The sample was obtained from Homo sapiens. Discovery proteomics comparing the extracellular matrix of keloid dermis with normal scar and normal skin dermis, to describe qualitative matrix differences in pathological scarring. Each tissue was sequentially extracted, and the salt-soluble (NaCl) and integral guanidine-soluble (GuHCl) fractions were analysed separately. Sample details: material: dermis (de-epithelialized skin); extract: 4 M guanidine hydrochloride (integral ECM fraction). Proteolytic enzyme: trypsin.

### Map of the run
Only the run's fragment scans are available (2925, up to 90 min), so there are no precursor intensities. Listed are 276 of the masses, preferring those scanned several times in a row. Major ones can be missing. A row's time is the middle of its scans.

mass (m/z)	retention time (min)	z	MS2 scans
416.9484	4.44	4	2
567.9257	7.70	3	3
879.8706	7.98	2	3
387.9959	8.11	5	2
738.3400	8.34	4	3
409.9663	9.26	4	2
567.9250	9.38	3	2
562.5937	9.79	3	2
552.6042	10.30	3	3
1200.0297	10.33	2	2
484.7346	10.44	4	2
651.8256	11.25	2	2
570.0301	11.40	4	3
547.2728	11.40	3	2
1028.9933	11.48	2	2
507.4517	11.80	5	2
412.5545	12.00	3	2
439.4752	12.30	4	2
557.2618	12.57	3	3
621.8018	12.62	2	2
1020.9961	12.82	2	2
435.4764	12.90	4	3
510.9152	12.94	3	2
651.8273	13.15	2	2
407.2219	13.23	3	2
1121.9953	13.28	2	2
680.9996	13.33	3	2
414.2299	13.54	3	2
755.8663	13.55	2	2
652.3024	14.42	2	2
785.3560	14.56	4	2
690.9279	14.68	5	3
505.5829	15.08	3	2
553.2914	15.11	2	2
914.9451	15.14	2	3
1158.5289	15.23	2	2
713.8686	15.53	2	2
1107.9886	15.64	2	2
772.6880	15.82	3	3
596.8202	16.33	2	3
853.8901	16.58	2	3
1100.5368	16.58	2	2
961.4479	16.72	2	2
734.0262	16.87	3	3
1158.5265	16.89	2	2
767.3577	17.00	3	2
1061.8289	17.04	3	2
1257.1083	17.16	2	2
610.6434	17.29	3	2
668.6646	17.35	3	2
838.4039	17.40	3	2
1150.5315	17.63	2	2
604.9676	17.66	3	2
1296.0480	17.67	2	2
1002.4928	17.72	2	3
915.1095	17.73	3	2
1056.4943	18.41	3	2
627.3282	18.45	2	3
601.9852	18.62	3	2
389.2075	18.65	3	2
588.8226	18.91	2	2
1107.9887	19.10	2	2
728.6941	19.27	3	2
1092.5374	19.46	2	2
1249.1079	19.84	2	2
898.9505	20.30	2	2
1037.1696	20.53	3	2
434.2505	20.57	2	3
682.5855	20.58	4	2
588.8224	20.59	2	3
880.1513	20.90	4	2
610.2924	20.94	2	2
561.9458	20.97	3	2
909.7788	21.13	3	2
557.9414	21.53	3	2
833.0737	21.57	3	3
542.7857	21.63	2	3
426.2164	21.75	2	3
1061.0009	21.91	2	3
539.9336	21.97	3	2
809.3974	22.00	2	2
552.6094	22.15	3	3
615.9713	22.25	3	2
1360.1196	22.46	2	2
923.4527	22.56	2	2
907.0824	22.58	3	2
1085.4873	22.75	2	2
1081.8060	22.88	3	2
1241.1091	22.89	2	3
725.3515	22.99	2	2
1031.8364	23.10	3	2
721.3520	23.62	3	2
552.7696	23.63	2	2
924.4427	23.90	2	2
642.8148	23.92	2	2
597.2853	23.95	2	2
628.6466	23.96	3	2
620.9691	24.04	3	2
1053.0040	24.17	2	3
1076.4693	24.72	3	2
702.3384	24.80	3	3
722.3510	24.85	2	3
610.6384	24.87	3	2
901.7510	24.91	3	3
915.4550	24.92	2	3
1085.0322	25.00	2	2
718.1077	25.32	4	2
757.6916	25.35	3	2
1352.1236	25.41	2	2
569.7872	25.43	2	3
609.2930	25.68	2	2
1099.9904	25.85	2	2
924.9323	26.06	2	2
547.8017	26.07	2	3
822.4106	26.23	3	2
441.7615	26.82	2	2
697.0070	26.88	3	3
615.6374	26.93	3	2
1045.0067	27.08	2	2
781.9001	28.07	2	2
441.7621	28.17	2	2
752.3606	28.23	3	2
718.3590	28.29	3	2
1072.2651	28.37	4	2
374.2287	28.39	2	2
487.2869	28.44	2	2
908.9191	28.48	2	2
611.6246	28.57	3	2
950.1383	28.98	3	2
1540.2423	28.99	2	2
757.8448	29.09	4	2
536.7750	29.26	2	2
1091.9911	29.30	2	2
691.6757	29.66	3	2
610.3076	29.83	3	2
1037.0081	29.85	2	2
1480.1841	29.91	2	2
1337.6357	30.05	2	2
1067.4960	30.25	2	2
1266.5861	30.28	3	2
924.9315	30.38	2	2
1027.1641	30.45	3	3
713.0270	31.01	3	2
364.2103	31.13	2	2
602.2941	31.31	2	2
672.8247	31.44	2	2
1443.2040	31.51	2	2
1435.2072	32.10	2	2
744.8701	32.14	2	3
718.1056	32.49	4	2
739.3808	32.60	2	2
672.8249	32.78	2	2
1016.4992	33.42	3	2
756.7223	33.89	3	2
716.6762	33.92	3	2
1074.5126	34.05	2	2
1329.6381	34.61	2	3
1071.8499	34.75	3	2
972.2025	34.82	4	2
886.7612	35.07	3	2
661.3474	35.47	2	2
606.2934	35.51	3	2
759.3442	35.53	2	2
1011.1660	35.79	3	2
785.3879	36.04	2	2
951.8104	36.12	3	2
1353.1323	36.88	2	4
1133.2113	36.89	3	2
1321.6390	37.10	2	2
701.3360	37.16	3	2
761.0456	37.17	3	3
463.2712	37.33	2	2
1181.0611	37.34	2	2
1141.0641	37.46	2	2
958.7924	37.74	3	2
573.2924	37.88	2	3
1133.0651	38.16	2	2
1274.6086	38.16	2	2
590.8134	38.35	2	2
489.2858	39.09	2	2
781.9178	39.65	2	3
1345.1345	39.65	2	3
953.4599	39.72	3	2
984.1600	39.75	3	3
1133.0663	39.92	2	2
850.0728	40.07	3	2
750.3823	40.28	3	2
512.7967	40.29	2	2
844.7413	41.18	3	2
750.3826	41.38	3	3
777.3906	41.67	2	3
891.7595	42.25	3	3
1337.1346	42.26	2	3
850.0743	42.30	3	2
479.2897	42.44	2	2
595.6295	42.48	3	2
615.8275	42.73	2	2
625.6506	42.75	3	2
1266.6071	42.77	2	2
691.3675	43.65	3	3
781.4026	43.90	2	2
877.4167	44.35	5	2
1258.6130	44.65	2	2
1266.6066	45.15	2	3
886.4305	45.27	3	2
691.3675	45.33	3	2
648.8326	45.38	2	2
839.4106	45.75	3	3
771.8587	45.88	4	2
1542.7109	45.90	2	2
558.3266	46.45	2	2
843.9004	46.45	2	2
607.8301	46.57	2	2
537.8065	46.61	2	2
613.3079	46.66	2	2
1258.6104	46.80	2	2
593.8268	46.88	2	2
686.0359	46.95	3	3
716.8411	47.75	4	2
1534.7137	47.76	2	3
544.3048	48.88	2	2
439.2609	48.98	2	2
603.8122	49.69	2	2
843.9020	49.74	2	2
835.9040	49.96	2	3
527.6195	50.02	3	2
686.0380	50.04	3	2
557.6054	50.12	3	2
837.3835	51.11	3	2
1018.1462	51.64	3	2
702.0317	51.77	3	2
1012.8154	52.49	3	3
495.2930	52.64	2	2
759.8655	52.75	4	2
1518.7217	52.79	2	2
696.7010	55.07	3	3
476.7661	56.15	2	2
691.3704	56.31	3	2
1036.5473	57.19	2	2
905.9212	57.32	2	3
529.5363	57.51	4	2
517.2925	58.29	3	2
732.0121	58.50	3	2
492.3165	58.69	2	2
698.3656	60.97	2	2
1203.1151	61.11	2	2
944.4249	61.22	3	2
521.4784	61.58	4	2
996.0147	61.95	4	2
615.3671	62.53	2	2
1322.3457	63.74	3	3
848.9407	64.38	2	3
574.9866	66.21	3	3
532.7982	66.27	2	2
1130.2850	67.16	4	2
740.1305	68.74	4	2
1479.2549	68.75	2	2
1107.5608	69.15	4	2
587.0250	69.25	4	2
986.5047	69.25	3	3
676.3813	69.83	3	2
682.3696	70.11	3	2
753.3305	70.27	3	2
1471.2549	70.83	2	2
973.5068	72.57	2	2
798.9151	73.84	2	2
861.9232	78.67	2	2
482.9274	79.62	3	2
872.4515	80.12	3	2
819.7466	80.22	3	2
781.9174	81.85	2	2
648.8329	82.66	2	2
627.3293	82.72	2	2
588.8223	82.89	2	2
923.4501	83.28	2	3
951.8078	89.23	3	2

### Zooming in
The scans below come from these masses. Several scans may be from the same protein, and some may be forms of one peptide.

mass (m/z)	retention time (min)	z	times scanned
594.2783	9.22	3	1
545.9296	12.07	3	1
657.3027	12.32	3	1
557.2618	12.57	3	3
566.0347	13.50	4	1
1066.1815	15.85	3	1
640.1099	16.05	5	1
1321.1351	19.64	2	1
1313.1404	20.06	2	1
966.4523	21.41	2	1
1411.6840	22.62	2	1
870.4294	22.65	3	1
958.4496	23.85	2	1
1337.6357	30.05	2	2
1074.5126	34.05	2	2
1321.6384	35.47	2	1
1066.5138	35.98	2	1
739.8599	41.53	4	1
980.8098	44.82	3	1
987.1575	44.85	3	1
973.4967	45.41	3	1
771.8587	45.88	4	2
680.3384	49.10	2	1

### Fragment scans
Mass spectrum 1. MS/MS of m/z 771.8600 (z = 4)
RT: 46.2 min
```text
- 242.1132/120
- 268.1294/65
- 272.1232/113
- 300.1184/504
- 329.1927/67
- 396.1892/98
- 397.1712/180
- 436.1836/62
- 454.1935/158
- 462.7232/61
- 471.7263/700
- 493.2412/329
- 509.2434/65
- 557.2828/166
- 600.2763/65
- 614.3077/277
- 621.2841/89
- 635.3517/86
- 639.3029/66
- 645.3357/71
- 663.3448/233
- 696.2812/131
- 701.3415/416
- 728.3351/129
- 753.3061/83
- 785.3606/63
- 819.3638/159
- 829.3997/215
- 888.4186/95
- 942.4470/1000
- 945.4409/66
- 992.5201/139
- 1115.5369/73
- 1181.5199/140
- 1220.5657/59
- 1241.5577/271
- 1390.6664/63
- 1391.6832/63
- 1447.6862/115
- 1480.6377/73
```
Assignments: nothing assigned
Ranking: no peptide assigned

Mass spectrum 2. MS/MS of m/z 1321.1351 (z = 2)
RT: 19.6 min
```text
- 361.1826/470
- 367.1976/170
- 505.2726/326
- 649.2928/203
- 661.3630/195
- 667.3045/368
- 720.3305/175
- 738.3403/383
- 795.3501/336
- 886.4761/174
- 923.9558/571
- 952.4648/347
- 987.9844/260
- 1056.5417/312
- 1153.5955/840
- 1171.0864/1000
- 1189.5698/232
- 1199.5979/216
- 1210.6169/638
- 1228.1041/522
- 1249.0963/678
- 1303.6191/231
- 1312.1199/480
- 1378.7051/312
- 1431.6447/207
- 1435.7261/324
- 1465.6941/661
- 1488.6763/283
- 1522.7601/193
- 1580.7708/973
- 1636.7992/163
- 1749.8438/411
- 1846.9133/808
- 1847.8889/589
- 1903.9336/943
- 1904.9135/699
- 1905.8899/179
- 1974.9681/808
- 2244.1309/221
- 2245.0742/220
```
Assignments: nothing assigned
Ranking: no peptide assigned

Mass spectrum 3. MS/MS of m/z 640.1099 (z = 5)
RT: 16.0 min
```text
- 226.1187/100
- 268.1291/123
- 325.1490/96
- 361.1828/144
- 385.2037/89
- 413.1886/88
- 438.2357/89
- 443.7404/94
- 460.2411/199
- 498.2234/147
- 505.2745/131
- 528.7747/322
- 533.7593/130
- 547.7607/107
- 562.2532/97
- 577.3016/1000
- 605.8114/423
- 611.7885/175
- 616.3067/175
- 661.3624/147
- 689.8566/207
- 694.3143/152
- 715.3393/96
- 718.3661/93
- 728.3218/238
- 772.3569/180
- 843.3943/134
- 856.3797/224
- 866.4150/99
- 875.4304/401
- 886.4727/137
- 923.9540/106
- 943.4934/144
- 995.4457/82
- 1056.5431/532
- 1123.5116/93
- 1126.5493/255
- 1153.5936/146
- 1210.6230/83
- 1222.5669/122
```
Assignments: nothing assigned
Ranking: none found

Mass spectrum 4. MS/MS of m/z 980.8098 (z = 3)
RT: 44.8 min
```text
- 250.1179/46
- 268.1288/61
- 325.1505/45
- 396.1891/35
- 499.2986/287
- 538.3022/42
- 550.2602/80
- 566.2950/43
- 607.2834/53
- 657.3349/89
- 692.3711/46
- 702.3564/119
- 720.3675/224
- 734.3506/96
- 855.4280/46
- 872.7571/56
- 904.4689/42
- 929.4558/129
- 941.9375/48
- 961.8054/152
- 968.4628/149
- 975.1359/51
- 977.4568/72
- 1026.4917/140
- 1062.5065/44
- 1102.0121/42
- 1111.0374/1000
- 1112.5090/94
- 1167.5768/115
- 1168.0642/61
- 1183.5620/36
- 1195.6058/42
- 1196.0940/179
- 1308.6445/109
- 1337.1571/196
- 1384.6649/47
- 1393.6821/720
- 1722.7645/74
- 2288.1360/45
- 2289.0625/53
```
Assignments:
* 1111.0374 = y24 2+
* 1393.6821 = y30 2+
* 499.2986 = y5
* 720.3675 = b8
* 1337.1571 = y29 2+
* 1196.0940 = y26 2+
* 961.8054 = y31 3+
* 1026.4917 = y11
* 929.4558 = y30 3+
* 702.3564 = b8-H2O
* 1167.5768 = y25 2+
* 1308.6445 = y28 2+
* 734.3506 = y15 2+
* 550.2602 = b6
* 977.4568 = y21 2+
* 268.1288 = b3
* 607.2834 = b7
* 975.1359 = parent-NH3 3+
* 941.9375 = y20 2+
* 1384.6649 = y30-H2O 2+
* 855.4280 = y9
* 250.1179 = b3-H2O
* 692.3711 = a8
* 325.1505 = b4
* 1062.5065 = y23 2+
* 566.2950 = int(P[+15.9949]GPQGL)
* 396.1891 = int(P[+15.9949]GPQ)
Ranking:
1) GPP[+15.9949]GPQGLPGLAGTAGEP[+15.9949]GRDGNPGSDGLPGR (40%)
From: Collagen alpha-1(III) chain (COL3A1, P02461), if the peptide is right

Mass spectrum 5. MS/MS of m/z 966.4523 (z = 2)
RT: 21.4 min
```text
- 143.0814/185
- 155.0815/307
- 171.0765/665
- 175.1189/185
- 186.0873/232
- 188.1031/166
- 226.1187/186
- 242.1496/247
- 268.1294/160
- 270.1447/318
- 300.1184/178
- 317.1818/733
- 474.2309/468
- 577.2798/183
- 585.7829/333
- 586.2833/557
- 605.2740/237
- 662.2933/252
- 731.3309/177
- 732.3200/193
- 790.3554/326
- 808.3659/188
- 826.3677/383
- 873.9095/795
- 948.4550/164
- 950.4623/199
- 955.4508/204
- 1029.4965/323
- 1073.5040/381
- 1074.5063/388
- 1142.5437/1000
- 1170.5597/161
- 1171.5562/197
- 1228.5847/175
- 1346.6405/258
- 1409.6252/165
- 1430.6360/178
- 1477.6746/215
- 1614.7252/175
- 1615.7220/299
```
Assignments:
* 1142.5437 = y12
* 873.9095 = y18 2+
* 317.1818 = y3
* 790.3554 = b8
* 1029.4965 = y11
* 270.1447 = int(P[+15.9949]GV)
* 1615.7220 = b17
* 1346.6405 = y14
* 605.2740 = int(P[+15.9949]GVMGF)
* 186.0873 = b2
* 1477.6746 = y15
* 955.4508 = y10-NH3
* 808.3659 = b17 2+
* 731.3309 = y8
Ranking:
1) GQP[+15.9949]GVMGFP[+15.9949]GP[+15.9949]KGNDGAP[+15.9949]GK (40%)
From: Collagen alpha-1(III) chain (COL3A1, P02461), if the peptide is right

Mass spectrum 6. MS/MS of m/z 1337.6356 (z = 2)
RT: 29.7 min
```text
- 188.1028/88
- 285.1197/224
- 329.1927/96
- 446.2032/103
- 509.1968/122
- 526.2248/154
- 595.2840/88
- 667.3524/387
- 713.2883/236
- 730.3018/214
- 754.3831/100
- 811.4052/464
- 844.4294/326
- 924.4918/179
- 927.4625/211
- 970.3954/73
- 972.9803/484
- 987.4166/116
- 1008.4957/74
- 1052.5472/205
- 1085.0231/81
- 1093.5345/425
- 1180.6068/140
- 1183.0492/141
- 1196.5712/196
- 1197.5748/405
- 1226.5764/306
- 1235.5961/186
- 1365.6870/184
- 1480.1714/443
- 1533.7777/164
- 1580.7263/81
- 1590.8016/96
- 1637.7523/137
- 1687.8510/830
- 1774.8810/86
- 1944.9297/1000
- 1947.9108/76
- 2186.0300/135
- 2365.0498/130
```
Assignments:
* 1687.8510 = y19
* 972.9803 = y22 2+
* 811.4052 = y9
* 1093.5345 = y25 2+
* 667.3524 = y7
* 844.4294 = y19 2+
* 1226.5764 = y28-H2O 2+
* 713.2883 = b8-NH3
* 285.1197 = int(P[+15.9949]GN)
* 1052.5472 = y12
* 1235.5961 = y28 2+
* 1365.6870 = y15
* 924.4918 = y10
* 1533.7777 = y17
* 526.2248 = int(P[+15.9949]GNP[+15.9949]GA)
* 1180.6068 = y13
* 987.4166 = b11
* 754.3831 = y8
* 329.1927 = y3
* 1590.8016 = y18
* 1774.8810 = y20
* 1085.0231 = y25-NH3 2+
* 1008.4957 = y23 2+
* 970.3954 = b11-NH3
Ranking:
1) GFP[+15.9949]GNP[+15.9949]GAP[+15.9949]GSPGPAGQQGAIGSP[+15.9949]GPAGPR (65%)
From: Collagen alpha-1(III) chain (COL3A1, P02461), if the peptide is right

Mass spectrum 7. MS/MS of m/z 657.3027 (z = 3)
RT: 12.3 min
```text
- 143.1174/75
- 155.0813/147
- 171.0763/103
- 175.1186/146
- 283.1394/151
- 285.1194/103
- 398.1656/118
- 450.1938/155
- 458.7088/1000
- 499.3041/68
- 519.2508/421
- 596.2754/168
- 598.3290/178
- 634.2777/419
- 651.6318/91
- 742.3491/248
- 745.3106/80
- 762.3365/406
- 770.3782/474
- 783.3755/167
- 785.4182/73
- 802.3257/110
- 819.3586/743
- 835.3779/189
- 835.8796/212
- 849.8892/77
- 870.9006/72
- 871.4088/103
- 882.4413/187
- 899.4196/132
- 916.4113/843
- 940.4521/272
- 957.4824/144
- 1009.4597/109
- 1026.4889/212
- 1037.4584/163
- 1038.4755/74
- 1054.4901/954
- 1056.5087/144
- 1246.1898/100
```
Assignments:
* 458.7088 = y8 2+
* 1054.4901 = b11
* 916.4113 = y8
* 819.3586 = y7
* 770.3782 = b8
* 519.2508 = y4
* 634.2777 = y5
* 762.3365 = y6
* 940.4521 = b10
* 1026.4889 = a11
* 598.3290 = b6
* 596.2754 = b13-NH3 2+
* 1037.4584 = b11-NH3
* 450.1938 = y8-NH3 2+
* 283.1394 = int(PGQ)
* 155.0813 = int(PG)
* 175.1186 = y1
* 899.4196 = y17 2+
* 398.1656 = int(PGQD)
* 802.3257 = y7-NH3
* 285.1194 = int(P[+15.9949]GN)
* 171.0763 = int(P[+15.9949]G)
* 651.6318 = parent-NH3 3+
* 745.3106 = y6-NH3
* 849.8892 = y16 2+
Ranking:
1) GDVGIRGDP[+15.9949]GNPGQDSQER (75%)
From: Collagen alpha-3(VI) chain (COL6A3, P12111), if the peptide is right

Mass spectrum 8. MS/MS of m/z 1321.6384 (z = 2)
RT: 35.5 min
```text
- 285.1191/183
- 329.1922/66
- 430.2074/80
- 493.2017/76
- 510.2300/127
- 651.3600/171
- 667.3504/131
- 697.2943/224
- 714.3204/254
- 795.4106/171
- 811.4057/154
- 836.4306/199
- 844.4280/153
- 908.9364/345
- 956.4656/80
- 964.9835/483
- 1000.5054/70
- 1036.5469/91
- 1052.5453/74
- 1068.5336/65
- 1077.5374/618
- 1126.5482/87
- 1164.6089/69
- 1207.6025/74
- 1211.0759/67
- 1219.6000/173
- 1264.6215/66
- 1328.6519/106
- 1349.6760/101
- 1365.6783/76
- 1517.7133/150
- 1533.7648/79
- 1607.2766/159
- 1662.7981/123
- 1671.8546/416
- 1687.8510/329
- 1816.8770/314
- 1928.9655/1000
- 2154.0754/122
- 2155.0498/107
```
Assignments:
* 1928.9655 = y22
* 1077.5374 = y25 2+
* 964.9835 = y22 2+
* 1671.8546 = y19
* 714.3204 = b8
* 697.2943 = b8-NH3
* 836.4306 = y19 2+
* 285.1191 = int(P[+15.9949]GN)
* 1219.6000 = y28 2+
* 651.3600 = y7
* 795.4106 = y9
* 510.2300 = int(P[+15.9949]GNPGA)
* 2154.0754 = y25
* 1349.6760 = y15
* 1036.5469 = y12
* 956.4656 = y22-NH3 2+
* 1000.5054 = y23 2+
* 1164.6089 = y13
* 1211.0759 = y28-NH3 2+
* 329.1922 = y3
* 1068.5336 = y25-H2O 2+
Ranking:
1) GFP[+15.9949]GNPGAP[+15.9949]GSPGPAGQQGAIGSPGPAGPR (15%)
2) GFP[+15.9949]GNPGAPGSPGPAGQQGAIGSP[+15.9949]GPAGPR (10%)
3) GFP[+15.9949]GNPGAPGSP[+15.9949]GPAGQQGAIGSPGPAGPR (5%)
The site of the modification is ambiguous.
From: Collagen alpha-1(III) chain (COL3A1, P02461), if the peptide is right

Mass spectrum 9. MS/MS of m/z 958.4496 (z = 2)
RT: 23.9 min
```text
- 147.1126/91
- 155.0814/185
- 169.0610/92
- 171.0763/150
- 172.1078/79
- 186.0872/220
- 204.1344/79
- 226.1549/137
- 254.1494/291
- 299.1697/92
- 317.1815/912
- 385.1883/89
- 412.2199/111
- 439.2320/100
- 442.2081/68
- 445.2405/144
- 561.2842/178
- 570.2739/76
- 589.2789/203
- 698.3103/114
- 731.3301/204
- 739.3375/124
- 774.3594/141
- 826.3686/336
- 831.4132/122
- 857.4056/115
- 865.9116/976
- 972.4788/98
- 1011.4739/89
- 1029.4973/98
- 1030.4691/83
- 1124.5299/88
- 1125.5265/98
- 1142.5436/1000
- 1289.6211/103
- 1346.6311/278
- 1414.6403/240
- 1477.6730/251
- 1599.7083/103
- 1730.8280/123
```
Assignments:
* 1142.5436 = y12
* 865.9116 = y18 2+
* 317.1815 = y3
* 254.1494 = int(PGV)
* 1346.6311 = y14
* 1477.6730 = y15
* 186.0872 = b2
* 731.3301 = y8
* 589.2789 = int(PGVMGF)
* 155.0814 = int(PG)
* 171.0763 = int(P[+15.9949]G)
* 445.2405 = y5
* 774.3594 = b8
* 739.3375 = y15 2+
* 1730.8280 = y18
* 857.4056 = y18-NH3 2+
* 412.2199 = int(P[+15.9949]GP[+15.9949]K)
* 1599.7083 = b17
* 1289.6211 = y13
* 439.2320 = b5
* 1125.5265 = y12-NH3
* 1029.4973 = y11
* 972.4788 = y10
* 299.1697 = y3-H2O
* 169.0610 = b2-NH3
* 147.1126 = y1
* 385.1883 = int(PGVM)
* 1124.5299 = y12-H2O
* 204.1344 = y2
* 570.2739 = b6
* 442.2081 = int(PGVMG)
Ranking:
1) GQPGVMGFP[+15.9949]GP[+15.9949]KGNDGAP[+15.9949]GK (75%)
From: Collagen alpha-1(III) chain (COL3A1, P02461), if the peptide is right

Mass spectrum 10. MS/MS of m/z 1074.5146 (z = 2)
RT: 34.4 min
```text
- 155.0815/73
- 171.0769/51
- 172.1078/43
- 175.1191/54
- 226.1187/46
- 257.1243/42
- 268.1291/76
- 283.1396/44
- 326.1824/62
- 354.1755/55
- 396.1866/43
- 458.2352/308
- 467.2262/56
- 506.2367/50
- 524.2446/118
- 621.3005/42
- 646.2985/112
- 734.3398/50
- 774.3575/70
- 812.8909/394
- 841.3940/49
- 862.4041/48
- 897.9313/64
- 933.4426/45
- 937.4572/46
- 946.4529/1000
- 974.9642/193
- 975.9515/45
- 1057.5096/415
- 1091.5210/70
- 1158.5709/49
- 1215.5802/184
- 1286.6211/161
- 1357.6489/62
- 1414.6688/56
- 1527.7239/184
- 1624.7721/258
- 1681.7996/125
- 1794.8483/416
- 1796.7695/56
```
Assignments:
* 946.4529 = y20 2+
* 1794.8483 = y19
* 1057.5096 = y10
* 812.8909 = y17 2+
* 458.2352 = y4
* 1624.7721 = y17
* 974.9642 = y21 2+
* 1215.5802 = y12
* 1527.7239 = y16
* 1286.6211 = y13
* 1681.7996 = y18
* 524.2446 = b7
* 646.2985 = y6
* 268.1291 = int(GPP[+15.9949])
* 155.0815 = int(GP)
* 774.3575 = y7
* 1091.5210 = b14
* 897.9313 = y19 2+
* 326.1824 = a5
* 1357.6489 = y14
* 467.2262 = b6
* 1414.6688 = y15
* 354.1755 = b5
* 175.1191 = y1
* 171.0769 = int(P[+15.9949]G)
* 734.3398 = b9
* 506.2367 = b7-H2O
* 841.3940 = y18 2+
* 862.4041 = b11
* 226.1187 = int(AGP)
* 937.4572 = y20-H2O 2+
* 933.4426 = b12
* 172.1078 = a3
* 621.3005 = b8
* 257.1243 = b4
Ranking:
1) GAAGPP[+15.9949]GPP[+15.9949]GAAGTP[+15.9949]GLQGMPGER (75%)
From: Collagen alpha-1(III) chain (COL3A1, P02461), if the peptide is right

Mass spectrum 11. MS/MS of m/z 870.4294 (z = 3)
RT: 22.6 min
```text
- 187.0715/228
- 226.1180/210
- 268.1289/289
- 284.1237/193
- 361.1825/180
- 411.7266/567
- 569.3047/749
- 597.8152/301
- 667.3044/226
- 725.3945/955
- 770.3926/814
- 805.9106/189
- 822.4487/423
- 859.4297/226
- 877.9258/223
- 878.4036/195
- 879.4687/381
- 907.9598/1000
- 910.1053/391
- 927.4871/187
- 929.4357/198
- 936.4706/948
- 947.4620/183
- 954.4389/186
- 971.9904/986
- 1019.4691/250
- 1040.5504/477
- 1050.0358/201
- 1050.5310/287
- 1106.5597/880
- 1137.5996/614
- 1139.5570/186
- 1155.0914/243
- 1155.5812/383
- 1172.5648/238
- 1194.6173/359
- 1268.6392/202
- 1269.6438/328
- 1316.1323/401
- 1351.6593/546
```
Assignments:
* 907.9598 = y20 2+
* 971.9904 = y22 2+
* 936.4706 = y21 2+
* 1106.5597 = y25 2+
* 569.3047 = y11 2+
* 1137.5996 = y11
* 1040.5504 = y10
* 1194.6173 = y12
* 597.8152 = y12 2+
* 268.1289 = int(GPP[+15.9949])
* 1050.5310 = y24 2+ M+1
* 1155.0914 = y26 2+
* 187.0715 = b2
* 667.3044 = b8
* 859.4297 = y19 2+
* 226.1180 = int(PQ)
* 1050.0358 = y24 2+
* 361.1825 = y3
Ranking:
1) GEGGPP[+15.9949]GVAGPPGGSGPAGPP[+15.9949]GPQGVKGER (35%)
From: Collagen alpha-1(III) chain (COL3A1, P02461), if the peptide is right

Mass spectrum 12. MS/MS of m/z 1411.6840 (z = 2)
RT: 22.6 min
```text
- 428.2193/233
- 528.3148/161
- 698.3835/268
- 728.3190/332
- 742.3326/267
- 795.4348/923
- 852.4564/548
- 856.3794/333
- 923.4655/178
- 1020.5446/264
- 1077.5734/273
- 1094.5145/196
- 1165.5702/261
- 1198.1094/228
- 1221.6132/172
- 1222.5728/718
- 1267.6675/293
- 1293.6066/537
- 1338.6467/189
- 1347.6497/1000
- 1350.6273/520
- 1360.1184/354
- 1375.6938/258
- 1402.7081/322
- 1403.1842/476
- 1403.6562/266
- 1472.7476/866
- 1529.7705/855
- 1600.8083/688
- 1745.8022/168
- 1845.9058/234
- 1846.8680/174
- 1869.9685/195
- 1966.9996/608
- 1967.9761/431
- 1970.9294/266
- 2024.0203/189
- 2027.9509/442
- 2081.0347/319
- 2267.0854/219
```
Assignments:
* 1347.6497 = y31 2+
* 795.4348 = y8
* 1472.7476 = y17
* 1529.7705 = y18
* 1222.5728 = b14
* 1600.8083 = y19
* 1966.9996 = y23
* 852.4564 = y9
* 1293.6066 = b15
* 1350.6273 = b16
* 1403.1842 = parent-NH3 2+
* 2027.9509 = b25
* 856.3794 = b10
* 2081.0347 = y25
* 1077.5734 = y12
* 698.3835 = y7
* 742.3326 = b8
* 1970.9294 = b24
* 1020.5446 = y11
* 1375.6938 = y16
* 1198.1094 = y28 2+
* 2267.0854 = y27
* 1869.9685 = y22
* 2024.0203 = y24
* 1338.6467 = b32 2+
* 1221.6132 = y14
* 1745.8022 = b21
* 528.3148 = y5
Ranking:
1) GAP[+15.9949]GEKGEGGPP[+15.9949]GVAGPPGGSGPAGPP[+15.9949]GPQGVK (65%)
From: Collagen alpha-1(III) chain (COL3A1, P02461), if the peptide is right

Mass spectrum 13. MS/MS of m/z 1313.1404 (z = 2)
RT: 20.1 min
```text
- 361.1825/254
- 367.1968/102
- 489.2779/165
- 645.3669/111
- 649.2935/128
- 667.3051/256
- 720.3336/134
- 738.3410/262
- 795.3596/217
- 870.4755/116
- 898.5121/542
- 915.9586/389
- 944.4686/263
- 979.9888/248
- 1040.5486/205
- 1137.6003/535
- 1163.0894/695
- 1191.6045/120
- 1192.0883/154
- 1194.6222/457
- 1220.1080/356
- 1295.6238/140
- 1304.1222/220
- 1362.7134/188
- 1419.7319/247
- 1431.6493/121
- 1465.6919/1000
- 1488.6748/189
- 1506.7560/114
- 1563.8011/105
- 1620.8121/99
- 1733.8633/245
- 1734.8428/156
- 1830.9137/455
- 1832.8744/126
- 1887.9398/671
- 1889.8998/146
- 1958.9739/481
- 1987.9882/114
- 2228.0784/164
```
Assignments:
* 1163.0894 = y26 2+
* 1887.9398 = y21
* 1137.6003 = y11
* 1958.9739 = y22
* 1194.6222 = y12
* 1830.9137 = y20
* 915.9586 = y20 2+
* 1220.1080 = y28 2+
* 944.4686 = y21 2+
* 738.3410 = b9
* 667.3051 = b8
* 361.1825 = y3
* 979.9888 = y22 2+
* 1419.7319 = y15
* 1733.8633 = y19
* 1304.1222 = parent-H2O 2+
* 795.3596 = b10
* 1040.5486 = y10
* 1488.6748 = b19
* 1362.7134 = y14
* 489.2779 = y4
* 720.3336 = b9-H2O
* 649.2935 = b8-H2O
* 1431.6493 = b18
* 1191.6045 = y27 2+
* 870.4755 = y8
* 1506.7560 = y16
* 645.3669 = y6
* 1563.8011 = y17
* 367.1968 = int(PP[+15.9949]GV)
* 1620.8121 = y18
Ranking:
1) GEGGPP[+15.9949]GVAGPP[+15.9949]GGSGPAGPP[+15.9949]GPQGVKGER (70%)
From: Collagen alpha-1(III) chain (COL3A1, P02461), if the peptide is right

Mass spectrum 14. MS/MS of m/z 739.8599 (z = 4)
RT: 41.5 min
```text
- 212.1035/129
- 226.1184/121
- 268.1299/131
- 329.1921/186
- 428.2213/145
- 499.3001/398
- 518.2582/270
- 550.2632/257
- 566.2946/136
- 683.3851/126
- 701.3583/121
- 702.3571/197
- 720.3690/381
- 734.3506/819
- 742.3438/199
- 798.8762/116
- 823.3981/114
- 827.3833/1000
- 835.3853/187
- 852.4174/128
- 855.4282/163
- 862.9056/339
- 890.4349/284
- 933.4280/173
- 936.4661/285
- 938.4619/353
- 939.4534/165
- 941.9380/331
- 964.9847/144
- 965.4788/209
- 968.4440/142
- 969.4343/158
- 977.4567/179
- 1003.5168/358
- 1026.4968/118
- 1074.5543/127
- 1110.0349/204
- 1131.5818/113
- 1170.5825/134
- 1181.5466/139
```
Assignments:
* 827.3833 = y17 2+
* 734.3506 = y15 2+
* 499.3001 = y5
* 720.3690 = b8
* 1003.5168 = b11
* 862.9056 = y18 2+
* 941.9380 = y20 2+
* 890.4349 = b10
* 550.2632 = b6
* 1110.0349 = y24-H2O 2+
* 702.3571 = b8-H2O
* 329.1921 = y3
* 977.4567 = y21 2+
* 933.4280 = y20-NH3 2+
* 855.4282 = y9
* 428.2213 = y9 2+
* 968.4440 = y21-H2O 2+
* 566.2946 = int(P[+15.9949]GPQGL)
* 268.1299 = b3
* 212.1035 = int(NP)
* 1074.5543 = b12
* 701.3583 = y7
* 226.1184 = int(PQ)
* 1026.4968 = y11
* 798.8762 = y16 2+
* 1131.5818 = b13
Ranking:
1) GPP[+15.9949]GPQGLP[+15.9949]GLAGTAGEP[+15.9949]GRDGNPGSDGLPGR (70%)
From: Collagen alpha-1(III) chain (COL3A1, P02461), if the peptide is right

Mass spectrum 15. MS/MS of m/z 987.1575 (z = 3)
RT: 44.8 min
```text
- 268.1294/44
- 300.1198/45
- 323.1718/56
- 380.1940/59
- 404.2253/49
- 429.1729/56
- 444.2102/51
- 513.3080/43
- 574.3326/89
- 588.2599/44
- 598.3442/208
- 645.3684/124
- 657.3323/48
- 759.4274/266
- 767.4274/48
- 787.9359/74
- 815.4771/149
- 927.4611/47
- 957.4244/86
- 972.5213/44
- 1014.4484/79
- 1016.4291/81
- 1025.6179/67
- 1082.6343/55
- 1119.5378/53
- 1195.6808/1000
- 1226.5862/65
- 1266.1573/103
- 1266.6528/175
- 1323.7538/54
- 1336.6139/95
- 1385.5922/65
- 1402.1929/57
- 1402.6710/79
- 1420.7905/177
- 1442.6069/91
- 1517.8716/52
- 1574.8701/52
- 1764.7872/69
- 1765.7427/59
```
Assignments: nothing assigned
Ranking: unknown

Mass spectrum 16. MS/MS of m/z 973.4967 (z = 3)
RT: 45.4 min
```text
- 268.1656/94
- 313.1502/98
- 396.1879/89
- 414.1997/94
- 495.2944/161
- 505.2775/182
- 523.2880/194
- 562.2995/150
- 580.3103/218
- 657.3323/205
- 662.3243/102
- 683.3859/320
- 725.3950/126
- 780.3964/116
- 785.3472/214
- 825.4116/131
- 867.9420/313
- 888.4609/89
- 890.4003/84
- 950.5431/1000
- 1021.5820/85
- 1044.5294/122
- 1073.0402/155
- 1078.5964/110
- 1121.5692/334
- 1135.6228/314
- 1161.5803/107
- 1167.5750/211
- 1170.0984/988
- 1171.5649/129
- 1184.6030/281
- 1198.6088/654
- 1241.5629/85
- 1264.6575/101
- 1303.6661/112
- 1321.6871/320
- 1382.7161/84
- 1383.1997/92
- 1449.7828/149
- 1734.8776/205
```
Assignments:
* 950.5431 = y10
* 1170.0984 = y26 2+
* 1198.6088 = y27 2+
* 1121.5692 = y25 2+
* 1321.6871 = y15
* 683.3859 = y7
* 1135.6228 = y13
* 867.9420 = y19 2+
* 1184.6030 = b14
* 580.3103 = b7
* 1167.5750 = b14-NH3
* 1734.8776 = y19
* 523.2880 = b6
* 505.2775 = b6-H2O
* 495.2944 = a6
* 1073.0402 = y24 2+
* 562.2995 = b7-H2O
* 1449.7828 = y16
* 725.3950 = y16 2+
* 1044.5294 = y23 2+
* 1303.6661 = y29 2+
* 1078.5964 = y12
* 1161.5803 = y26-NH3 2+
* 1264.6575 = y14
* 313.1502 = b4
* 268.1656 = int(GPI)
* 414.1997 = int(P[+15.9949]GDK)
* 888.4609 = y30 3+
* 1021.5820 = y11
* 1382.7161 = y31 2+
Ranking:
1) GPTGPIGPPGPAGQP[+15.9949]GDKGEGGAPGLP[+15.9949]GIAGPR (65%)
From: Collagen alpha-1(III) chain (COL3A1, P02461), if the peptide is right

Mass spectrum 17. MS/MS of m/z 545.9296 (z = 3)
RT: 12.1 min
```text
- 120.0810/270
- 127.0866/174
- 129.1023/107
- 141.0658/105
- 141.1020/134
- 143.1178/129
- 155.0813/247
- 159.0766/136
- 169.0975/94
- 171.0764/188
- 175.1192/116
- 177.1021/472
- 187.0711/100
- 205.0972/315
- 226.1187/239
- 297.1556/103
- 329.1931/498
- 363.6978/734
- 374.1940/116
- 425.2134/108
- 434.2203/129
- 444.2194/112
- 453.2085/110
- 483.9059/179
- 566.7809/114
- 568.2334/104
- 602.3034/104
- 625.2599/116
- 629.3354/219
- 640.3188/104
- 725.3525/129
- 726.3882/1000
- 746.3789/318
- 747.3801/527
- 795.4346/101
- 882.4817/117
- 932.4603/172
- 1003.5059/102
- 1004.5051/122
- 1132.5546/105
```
Assignments:
* 726.3882 = y7
* 363.6978 = y7 2+
* 329.1931 = y3
* 155.0813 = int(GP)
* 226.1187 = int(PGA)
* 629.3354 = y6
* 171.0764 = int(P[+15.9949]G)
* 483.9059 = y16 3+
* 127.0866 = int(GP-CO)
* 159.0766 = a2
* 725.3525 = y16 2+
* 882.4817 = y9
* 175.1192 = y1
* 444.2194 = y4
* 453.2085 = int(P[+15.9949]GGPGA)
* 568.2334 = b7
* 640.3188 = y14 2+
* 187.0711 = b2
Ranking:
1) GEP[+15.9949]GGPGADGVPGKDGPR (35%)
From: Collagen alpha-1(III) chain (COL3A1, P02461), if the peptide is right

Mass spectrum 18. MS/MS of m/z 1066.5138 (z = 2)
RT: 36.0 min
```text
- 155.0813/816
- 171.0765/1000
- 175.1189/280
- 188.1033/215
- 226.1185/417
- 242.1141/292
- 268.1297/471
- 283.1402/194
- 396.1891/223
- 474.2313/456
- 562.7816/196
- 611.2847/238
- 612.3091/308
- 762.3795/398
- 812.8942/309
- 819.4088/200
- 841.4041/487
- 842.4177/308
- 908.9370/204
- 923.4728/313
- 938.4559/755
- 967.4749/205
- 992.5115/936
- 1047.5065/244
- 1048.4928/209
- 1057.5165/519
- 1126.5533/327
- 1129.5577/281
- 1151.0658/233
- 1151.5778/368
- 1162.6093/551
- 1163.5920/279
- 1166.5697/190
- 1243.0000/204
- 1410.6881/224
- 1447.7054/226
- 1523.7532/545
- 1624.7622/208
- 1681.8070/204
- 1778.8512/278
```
Assignments:
* 938.4559 = y20 2+
* 1057.5165 = y10
* 841.4041 = y18 2+
* 268.1297 = int(GPP[+15.9949])
* 474.2313 = y4
* 226.1185 = int(AGP)
* 812.8942 = y17 2+
* 242.1141 = int(P[+15.9949]GA)
* 175.1189 = y1
* 1778.8512 = y19
* 1624.7622 = y17
* 1681.8070 = y18
Ranking:
1) GAAGPPGPP[+15.9949]GAAGTPGLQGMP[+15.9949]GER (35%)
From: Collagen alpha-1(III) chain (COL3A1, P02461), if the peptide is right

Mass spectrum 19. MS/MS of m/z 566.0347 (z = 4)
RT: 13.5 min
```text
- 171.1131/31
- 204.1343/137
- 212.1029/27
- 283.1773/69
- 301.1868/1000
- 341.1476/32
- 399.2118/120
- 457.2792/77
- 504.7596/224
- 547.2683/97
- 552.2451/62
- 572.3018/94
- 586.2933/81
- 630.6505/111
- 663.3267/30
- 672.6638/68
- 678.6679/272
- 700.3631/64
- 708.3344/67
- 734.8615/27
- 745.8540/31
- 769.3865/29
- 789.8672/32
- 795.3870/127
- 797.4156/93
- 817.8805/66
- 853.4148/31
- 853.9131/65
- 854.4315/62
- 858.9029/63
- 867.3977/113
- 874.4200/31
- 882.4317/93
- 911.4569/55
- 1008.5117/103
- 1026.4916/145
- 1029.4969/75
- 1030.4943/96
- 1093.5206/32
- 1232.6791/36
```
Assignments:
* 301.1868 = y3
* 678.6679 = y23 3+
* 504.7596 = y12 2+
* 204.1343 = y2
* 399.2118 = y9 2+
* 630.6505 = y21 3+
* 1008.5117 = y12
* 572.3018 = y6
* 797.4156 = y9
* 457.2792 = y5
* 1029.4969 = b24 2+
* 283.1773 = y3-H2O
* 700.3631 = y8
* 854.4315 = y10
* 911.4569 = y11
* 341.1476 = int(GEPG)
* 171.1131 = int(GL)
* 212.1029 = int(PGG)
Ranking:
1) GGLGSP[+15.9949]GPKGDKGEPGGPGADGVPGK (35%)
From: Collagen alpha-1(III) chain (COL3A1, P02461), if the peptide is right

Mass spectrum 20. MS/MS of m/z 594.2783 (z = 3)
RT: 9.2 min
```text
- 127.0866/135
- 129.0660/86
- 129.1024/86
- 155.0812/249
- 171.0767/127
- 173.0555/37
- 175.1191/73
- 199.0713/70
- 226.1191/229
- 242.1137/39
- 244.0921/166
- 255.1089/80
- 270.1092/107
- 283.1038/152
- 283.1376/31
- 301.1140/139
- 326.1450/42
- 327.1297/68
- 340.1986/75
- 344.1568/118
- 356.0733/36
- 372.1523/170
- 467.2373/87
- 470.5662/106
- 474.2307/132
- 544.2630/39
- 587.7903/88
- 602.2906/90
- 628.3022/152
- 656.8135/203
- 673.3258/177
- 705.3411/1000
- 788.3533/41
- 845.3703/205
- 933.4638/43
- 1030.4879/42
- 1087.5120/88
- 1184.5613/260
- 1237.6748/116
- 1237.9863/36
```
Assignments:
* 705.3411 = y16 2+
* 1184.5613 = y13
* 155.0812 = int(PG)
* 226.1191 = int(GAP)
* 845.3703 = y9
* 656.8135 = y15 2+
* 673.3258 = y7
* 372.1523 = b5
* 244.0921 = b3
* 283.1038 = b4-H2O
* 628.3022 = y14 2+
* 301.1140 = b4
* 127.0866 = int(PG-CO)
* 474.2307 = y4
* 171.0767 = int(P[+15.9949]G)
* 344.1568 = y3-NH3
* 602.2906 = y6
* 1087.5120 = y12
* 129.0660 = int(AG)
* 340.1986 = int(PGGK)
* 175.1191 = y1
* 1030.4879 = y11
* 788.3533 = y8
* 544.2630 = y12 2+
* 242.1137 = int(GAP[+15.9949])
* 173.0555 = b2
* 283.1376 = int(GAPG)
Ranking:
1) GDAGAPGAPGGKGDAGAP[+15.9949]GER (75%)
From: Collagen alpha-1(III) chain (COL3A1, P02461), if the peptide is right

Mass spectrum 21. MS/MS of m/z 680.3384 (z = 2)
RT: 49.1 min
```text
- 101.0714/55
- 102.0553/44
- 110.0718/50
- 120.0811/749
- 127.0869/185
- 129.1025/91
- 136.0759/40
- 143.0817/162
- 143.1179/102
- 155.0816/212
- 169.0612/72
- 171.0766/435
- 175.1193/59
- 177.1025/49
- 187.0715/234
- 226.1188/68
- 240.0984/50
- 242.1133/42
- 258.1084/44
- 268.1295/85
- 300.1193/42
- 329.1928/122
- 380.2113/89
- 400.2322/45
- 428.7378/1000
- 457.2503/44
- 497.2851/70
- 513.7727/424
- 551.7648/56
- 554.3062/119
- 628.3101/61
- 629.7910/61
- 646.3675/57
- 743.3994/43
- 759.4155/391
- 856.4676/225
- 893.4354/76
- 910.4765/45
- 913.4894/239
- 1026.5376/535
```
Assignments:
* 428.7378 = y8 2+
* 120.0811 = Imm-F
* 1026.5376 = y10
* 171.0766 = int(P[+15.9949]G)
* 513.7727 = y10 2+
* 759.4155 = y7
* 913.4894 = y9
* 187.0715 = b2
* 856.4676 = y8
* 155.0816 = int(GP)
* 127.0869 = int(GP-CO)
* 143.0817 = int(P[+15.9949]G-CO)
* 329.1928 = y3
* 380.2113 = y7 2+
* 268.1295 = int(P[+15.9949]GP)
* 169.0612 = b2-H2O
* 175.1193 = y1
* 646.3675 = y6
* 457.2503 = y9 2+
* 102.0553 = a1
Ranking:
1) EGFP[+15.9949]GPP[+15.9949]GFIGPR (90%)
From: Collagen alpha-2(IV) chain (COL4A2, P08572)

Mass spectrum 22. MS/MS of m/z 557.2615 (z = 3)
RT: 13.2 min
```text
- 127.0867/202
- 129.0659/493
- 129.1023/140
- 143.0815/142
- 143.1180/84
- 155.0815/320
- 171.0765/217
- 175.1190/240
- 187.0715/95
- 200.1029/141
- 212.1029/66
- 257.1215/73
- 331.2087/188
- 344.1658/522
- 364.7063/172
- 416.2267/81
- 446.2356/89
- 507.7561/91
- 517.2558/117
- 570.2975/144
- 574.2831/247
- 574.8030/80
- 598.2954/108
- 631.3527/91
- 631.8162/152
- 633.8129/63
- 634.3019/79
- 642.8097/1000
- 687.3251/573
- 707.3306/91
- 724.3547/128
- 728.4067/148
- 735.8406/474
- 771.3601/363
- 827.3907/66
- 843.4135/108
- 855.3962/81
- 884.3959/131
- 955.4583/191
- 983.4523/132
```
Assignments:
* 642.8097 = y13 2+
* 687.3251 = y7
* 344.1658 = y7 2+
* 129.0659 = b2
* 735.8406 = y15 2+
* 771.3601 = y16 2+
* 155.0815 = int(GP)
* 175.1190 = y1
* 171.0765 = int(P[+15.9949]G)
* 127.0867 = int(GP-CO)
* 955.4583 = a11
* 143.0815 = int(AA)
* 200.1029 = b3
* 983.4523 = b11
* 517.2558 = y5
* 598.2954 = int(P[+15.9949]GRDGV)
* 843.4135 = y9
* 187.0715 = int(GE)
* 707.3306 = y14 2+
* 634.3019 = y13-NH3 2+
* 257.1215 = b4
* 212.1029 = int(GGP)
Ranking:
1) GAAGEP[+15.9949]GRDGVP[+15.9949]GGPGMR (70%)
From: Collagen alpha-1(III) chain (COL3A1, P02461), if the peptide is right

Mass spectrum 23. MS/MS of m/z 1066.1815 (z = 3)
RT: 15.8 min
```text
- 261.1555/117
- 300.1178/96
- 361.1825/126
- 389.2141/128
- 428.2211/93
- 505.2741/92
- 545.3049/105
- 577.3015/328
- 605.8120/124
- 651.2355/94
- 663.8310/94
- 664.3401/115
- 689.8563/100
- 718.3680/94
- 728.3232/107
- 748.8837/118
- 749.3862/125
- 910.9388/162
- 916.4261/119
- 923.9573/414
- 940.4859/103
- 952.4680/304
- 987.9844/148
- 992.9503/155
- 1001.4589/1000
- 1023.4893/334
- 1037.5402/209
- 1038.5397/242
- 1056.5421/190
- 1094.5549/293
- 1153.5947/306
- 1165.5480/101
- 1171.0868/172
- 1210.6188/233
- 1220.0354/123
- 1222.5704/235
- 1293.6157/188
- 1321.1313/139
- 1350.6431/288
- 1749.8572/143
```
Assignments:
* 923.9573 = y20 2+
* 1023.4893 = y34 3+
* 577.3015 = y11 2+
* 1153.5947 = y11
* 952.4680 = y21 2+
* 1038.5397 = y10-H2O
* 1222.5704 = b14
* 1210.6188 = y12
* 1056.5421 = y10
* 1293.6157 = b15
* 1171.0868 = y26 2+
* 987.9844 = y22 2+
* 1749.8572 = y19
* 1321.1313 = y30 2+
* 361.1825 = y3
* 605.8120 = y12 2+
* 689.8563 = y14 2+
* 300.1178 = int(P[+15.9949]GE)
* 718.3680 = y15 2+
Ranking:
1) GAP[+15.9949]GEKGEGGPP[+15.9949]GVAGPP[+15.9949]GGSGPAGPP[+15.9949]GP[+15.9949]QGVKGER (30%)
From: Collagen alpha-1(III) chain (COL3A1, P02461), if the peptide is right

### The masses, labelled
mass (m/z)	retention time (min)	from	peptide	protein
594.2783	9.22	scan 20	GDAGAPGAPGGKGDAGAP[+15.9949]GER (uncertain)	COL3A1, if the peptide is right
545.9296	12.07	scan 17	GEP[+15.9949]GGPGADGVPGKDGPR (only a guess)	COL3A1, if the peptide is right
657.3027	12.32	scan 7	GDVGIRGDP[+15.9949]GNPGQDSQER (uncertain)	COL6A3, if the peptide is right
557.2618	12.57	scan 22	GAAGEP[+15.9949]GRDGVP[+15.9949]GGPGMR (uncertain)	COL3A1, if the peptide is right
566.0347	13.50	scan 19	GGLGSP[+15.9949]GPKGDKGEPGGPGADGVPGK (only a guess)	COL3A1, if the peptide is right
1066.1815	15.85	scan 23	GAP[+15.9949]GEKGEGGPP[+15.9949]GVAGPP[+15.9949]GGSGPAGPP[+15.9949]GP[+15.9949]QGVKGER (only a guess)	COL3A1, if the peptide is right
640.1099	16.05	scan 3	not assigned	-
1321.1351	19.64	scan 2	not assigned	-
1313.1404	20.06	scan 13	GEGGPP[+15.9949]GVAGPP[+15.9949]GGSGPAGPP[+15.9949]GPQGVKGER (uncertain)	COL3A1, if the peptide is right
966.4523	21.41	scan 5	GQP[+15.9949]GVMGFP[+15.9949]GP[+15.9949]KGNDGAP[+15.9949]GK (only a guess)	COL3A1, if the peptide is right
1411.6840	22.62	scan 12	GAP[+15.9949]GEKGEGGPP[+15.9949]GVAGPPGGSGPAGPP[+15.9949]GPQGVK (uncertain)	COL3A1, if the peptide is right
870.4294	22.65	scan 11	GEGGPP[+15.9949]GVAGPPGGSGPAGPP[+15.9949]GPQGVKGER (only a guess)	COL3A1, if the peptide is right
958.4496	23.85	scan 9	GQPGVMGFP[+15.9949]GP[+15.9949]KGNDGAP[+15.9949]GK (uncertain)	COL3A1, if the peptide is right
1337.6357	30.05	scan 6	GFP[+15.9949]GNP[+15.9949]GAP[+15.9949]GSPGPAGQQGAIGSP[+15.9949]GPAGPR (uncertain)	COL3A1, if the peptide is right
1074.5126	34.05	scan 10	GAAGPP[+15.9949]GPP[+15.9949]GAAGTP[+15.9949]GLQGMPGER (uncertain)	COL3A1, if the peptide is right
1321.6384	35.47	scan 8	GFP[+15.9949]GNPGAP[+15.9949]GSPGPAGQQGAIGSPGPAGPR (only a guess)	COL3A1, if the peptide is right
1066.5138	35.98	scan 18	GAAGPPGPP[+15.9949]GAAGTPGLQGMP[+15.9949]GER (only a guess)	COL3A1, if the peptide is right
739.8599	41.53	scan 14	GPP[+15.9949]GPQGLP[+15.9949]GLAGTAGEP[+15.9949]GRDGNPGSDGLPGR (uncertain)	COL3A1, if the peptide is right
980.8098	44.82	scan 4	GPP[+15.9949]GPQGLPGLAGTAGEP[+15.9949]GRDGNPGSDGLPGR (only a guess)	COL3A1, if the peptide is right
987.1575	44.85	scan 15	not assigned	-
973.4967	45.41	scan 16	GPTGPIGPPGPAGQP[+15.9949]GDKGEGGAPGLP[+15.9949]GIAGPR (uncertain)	COL3A1, if the peptide is right
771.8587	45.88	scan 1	not assigned	-
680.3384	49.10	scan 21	EGFP[+15.9949]GPP[+15.9949]GFIGPR	COL4A2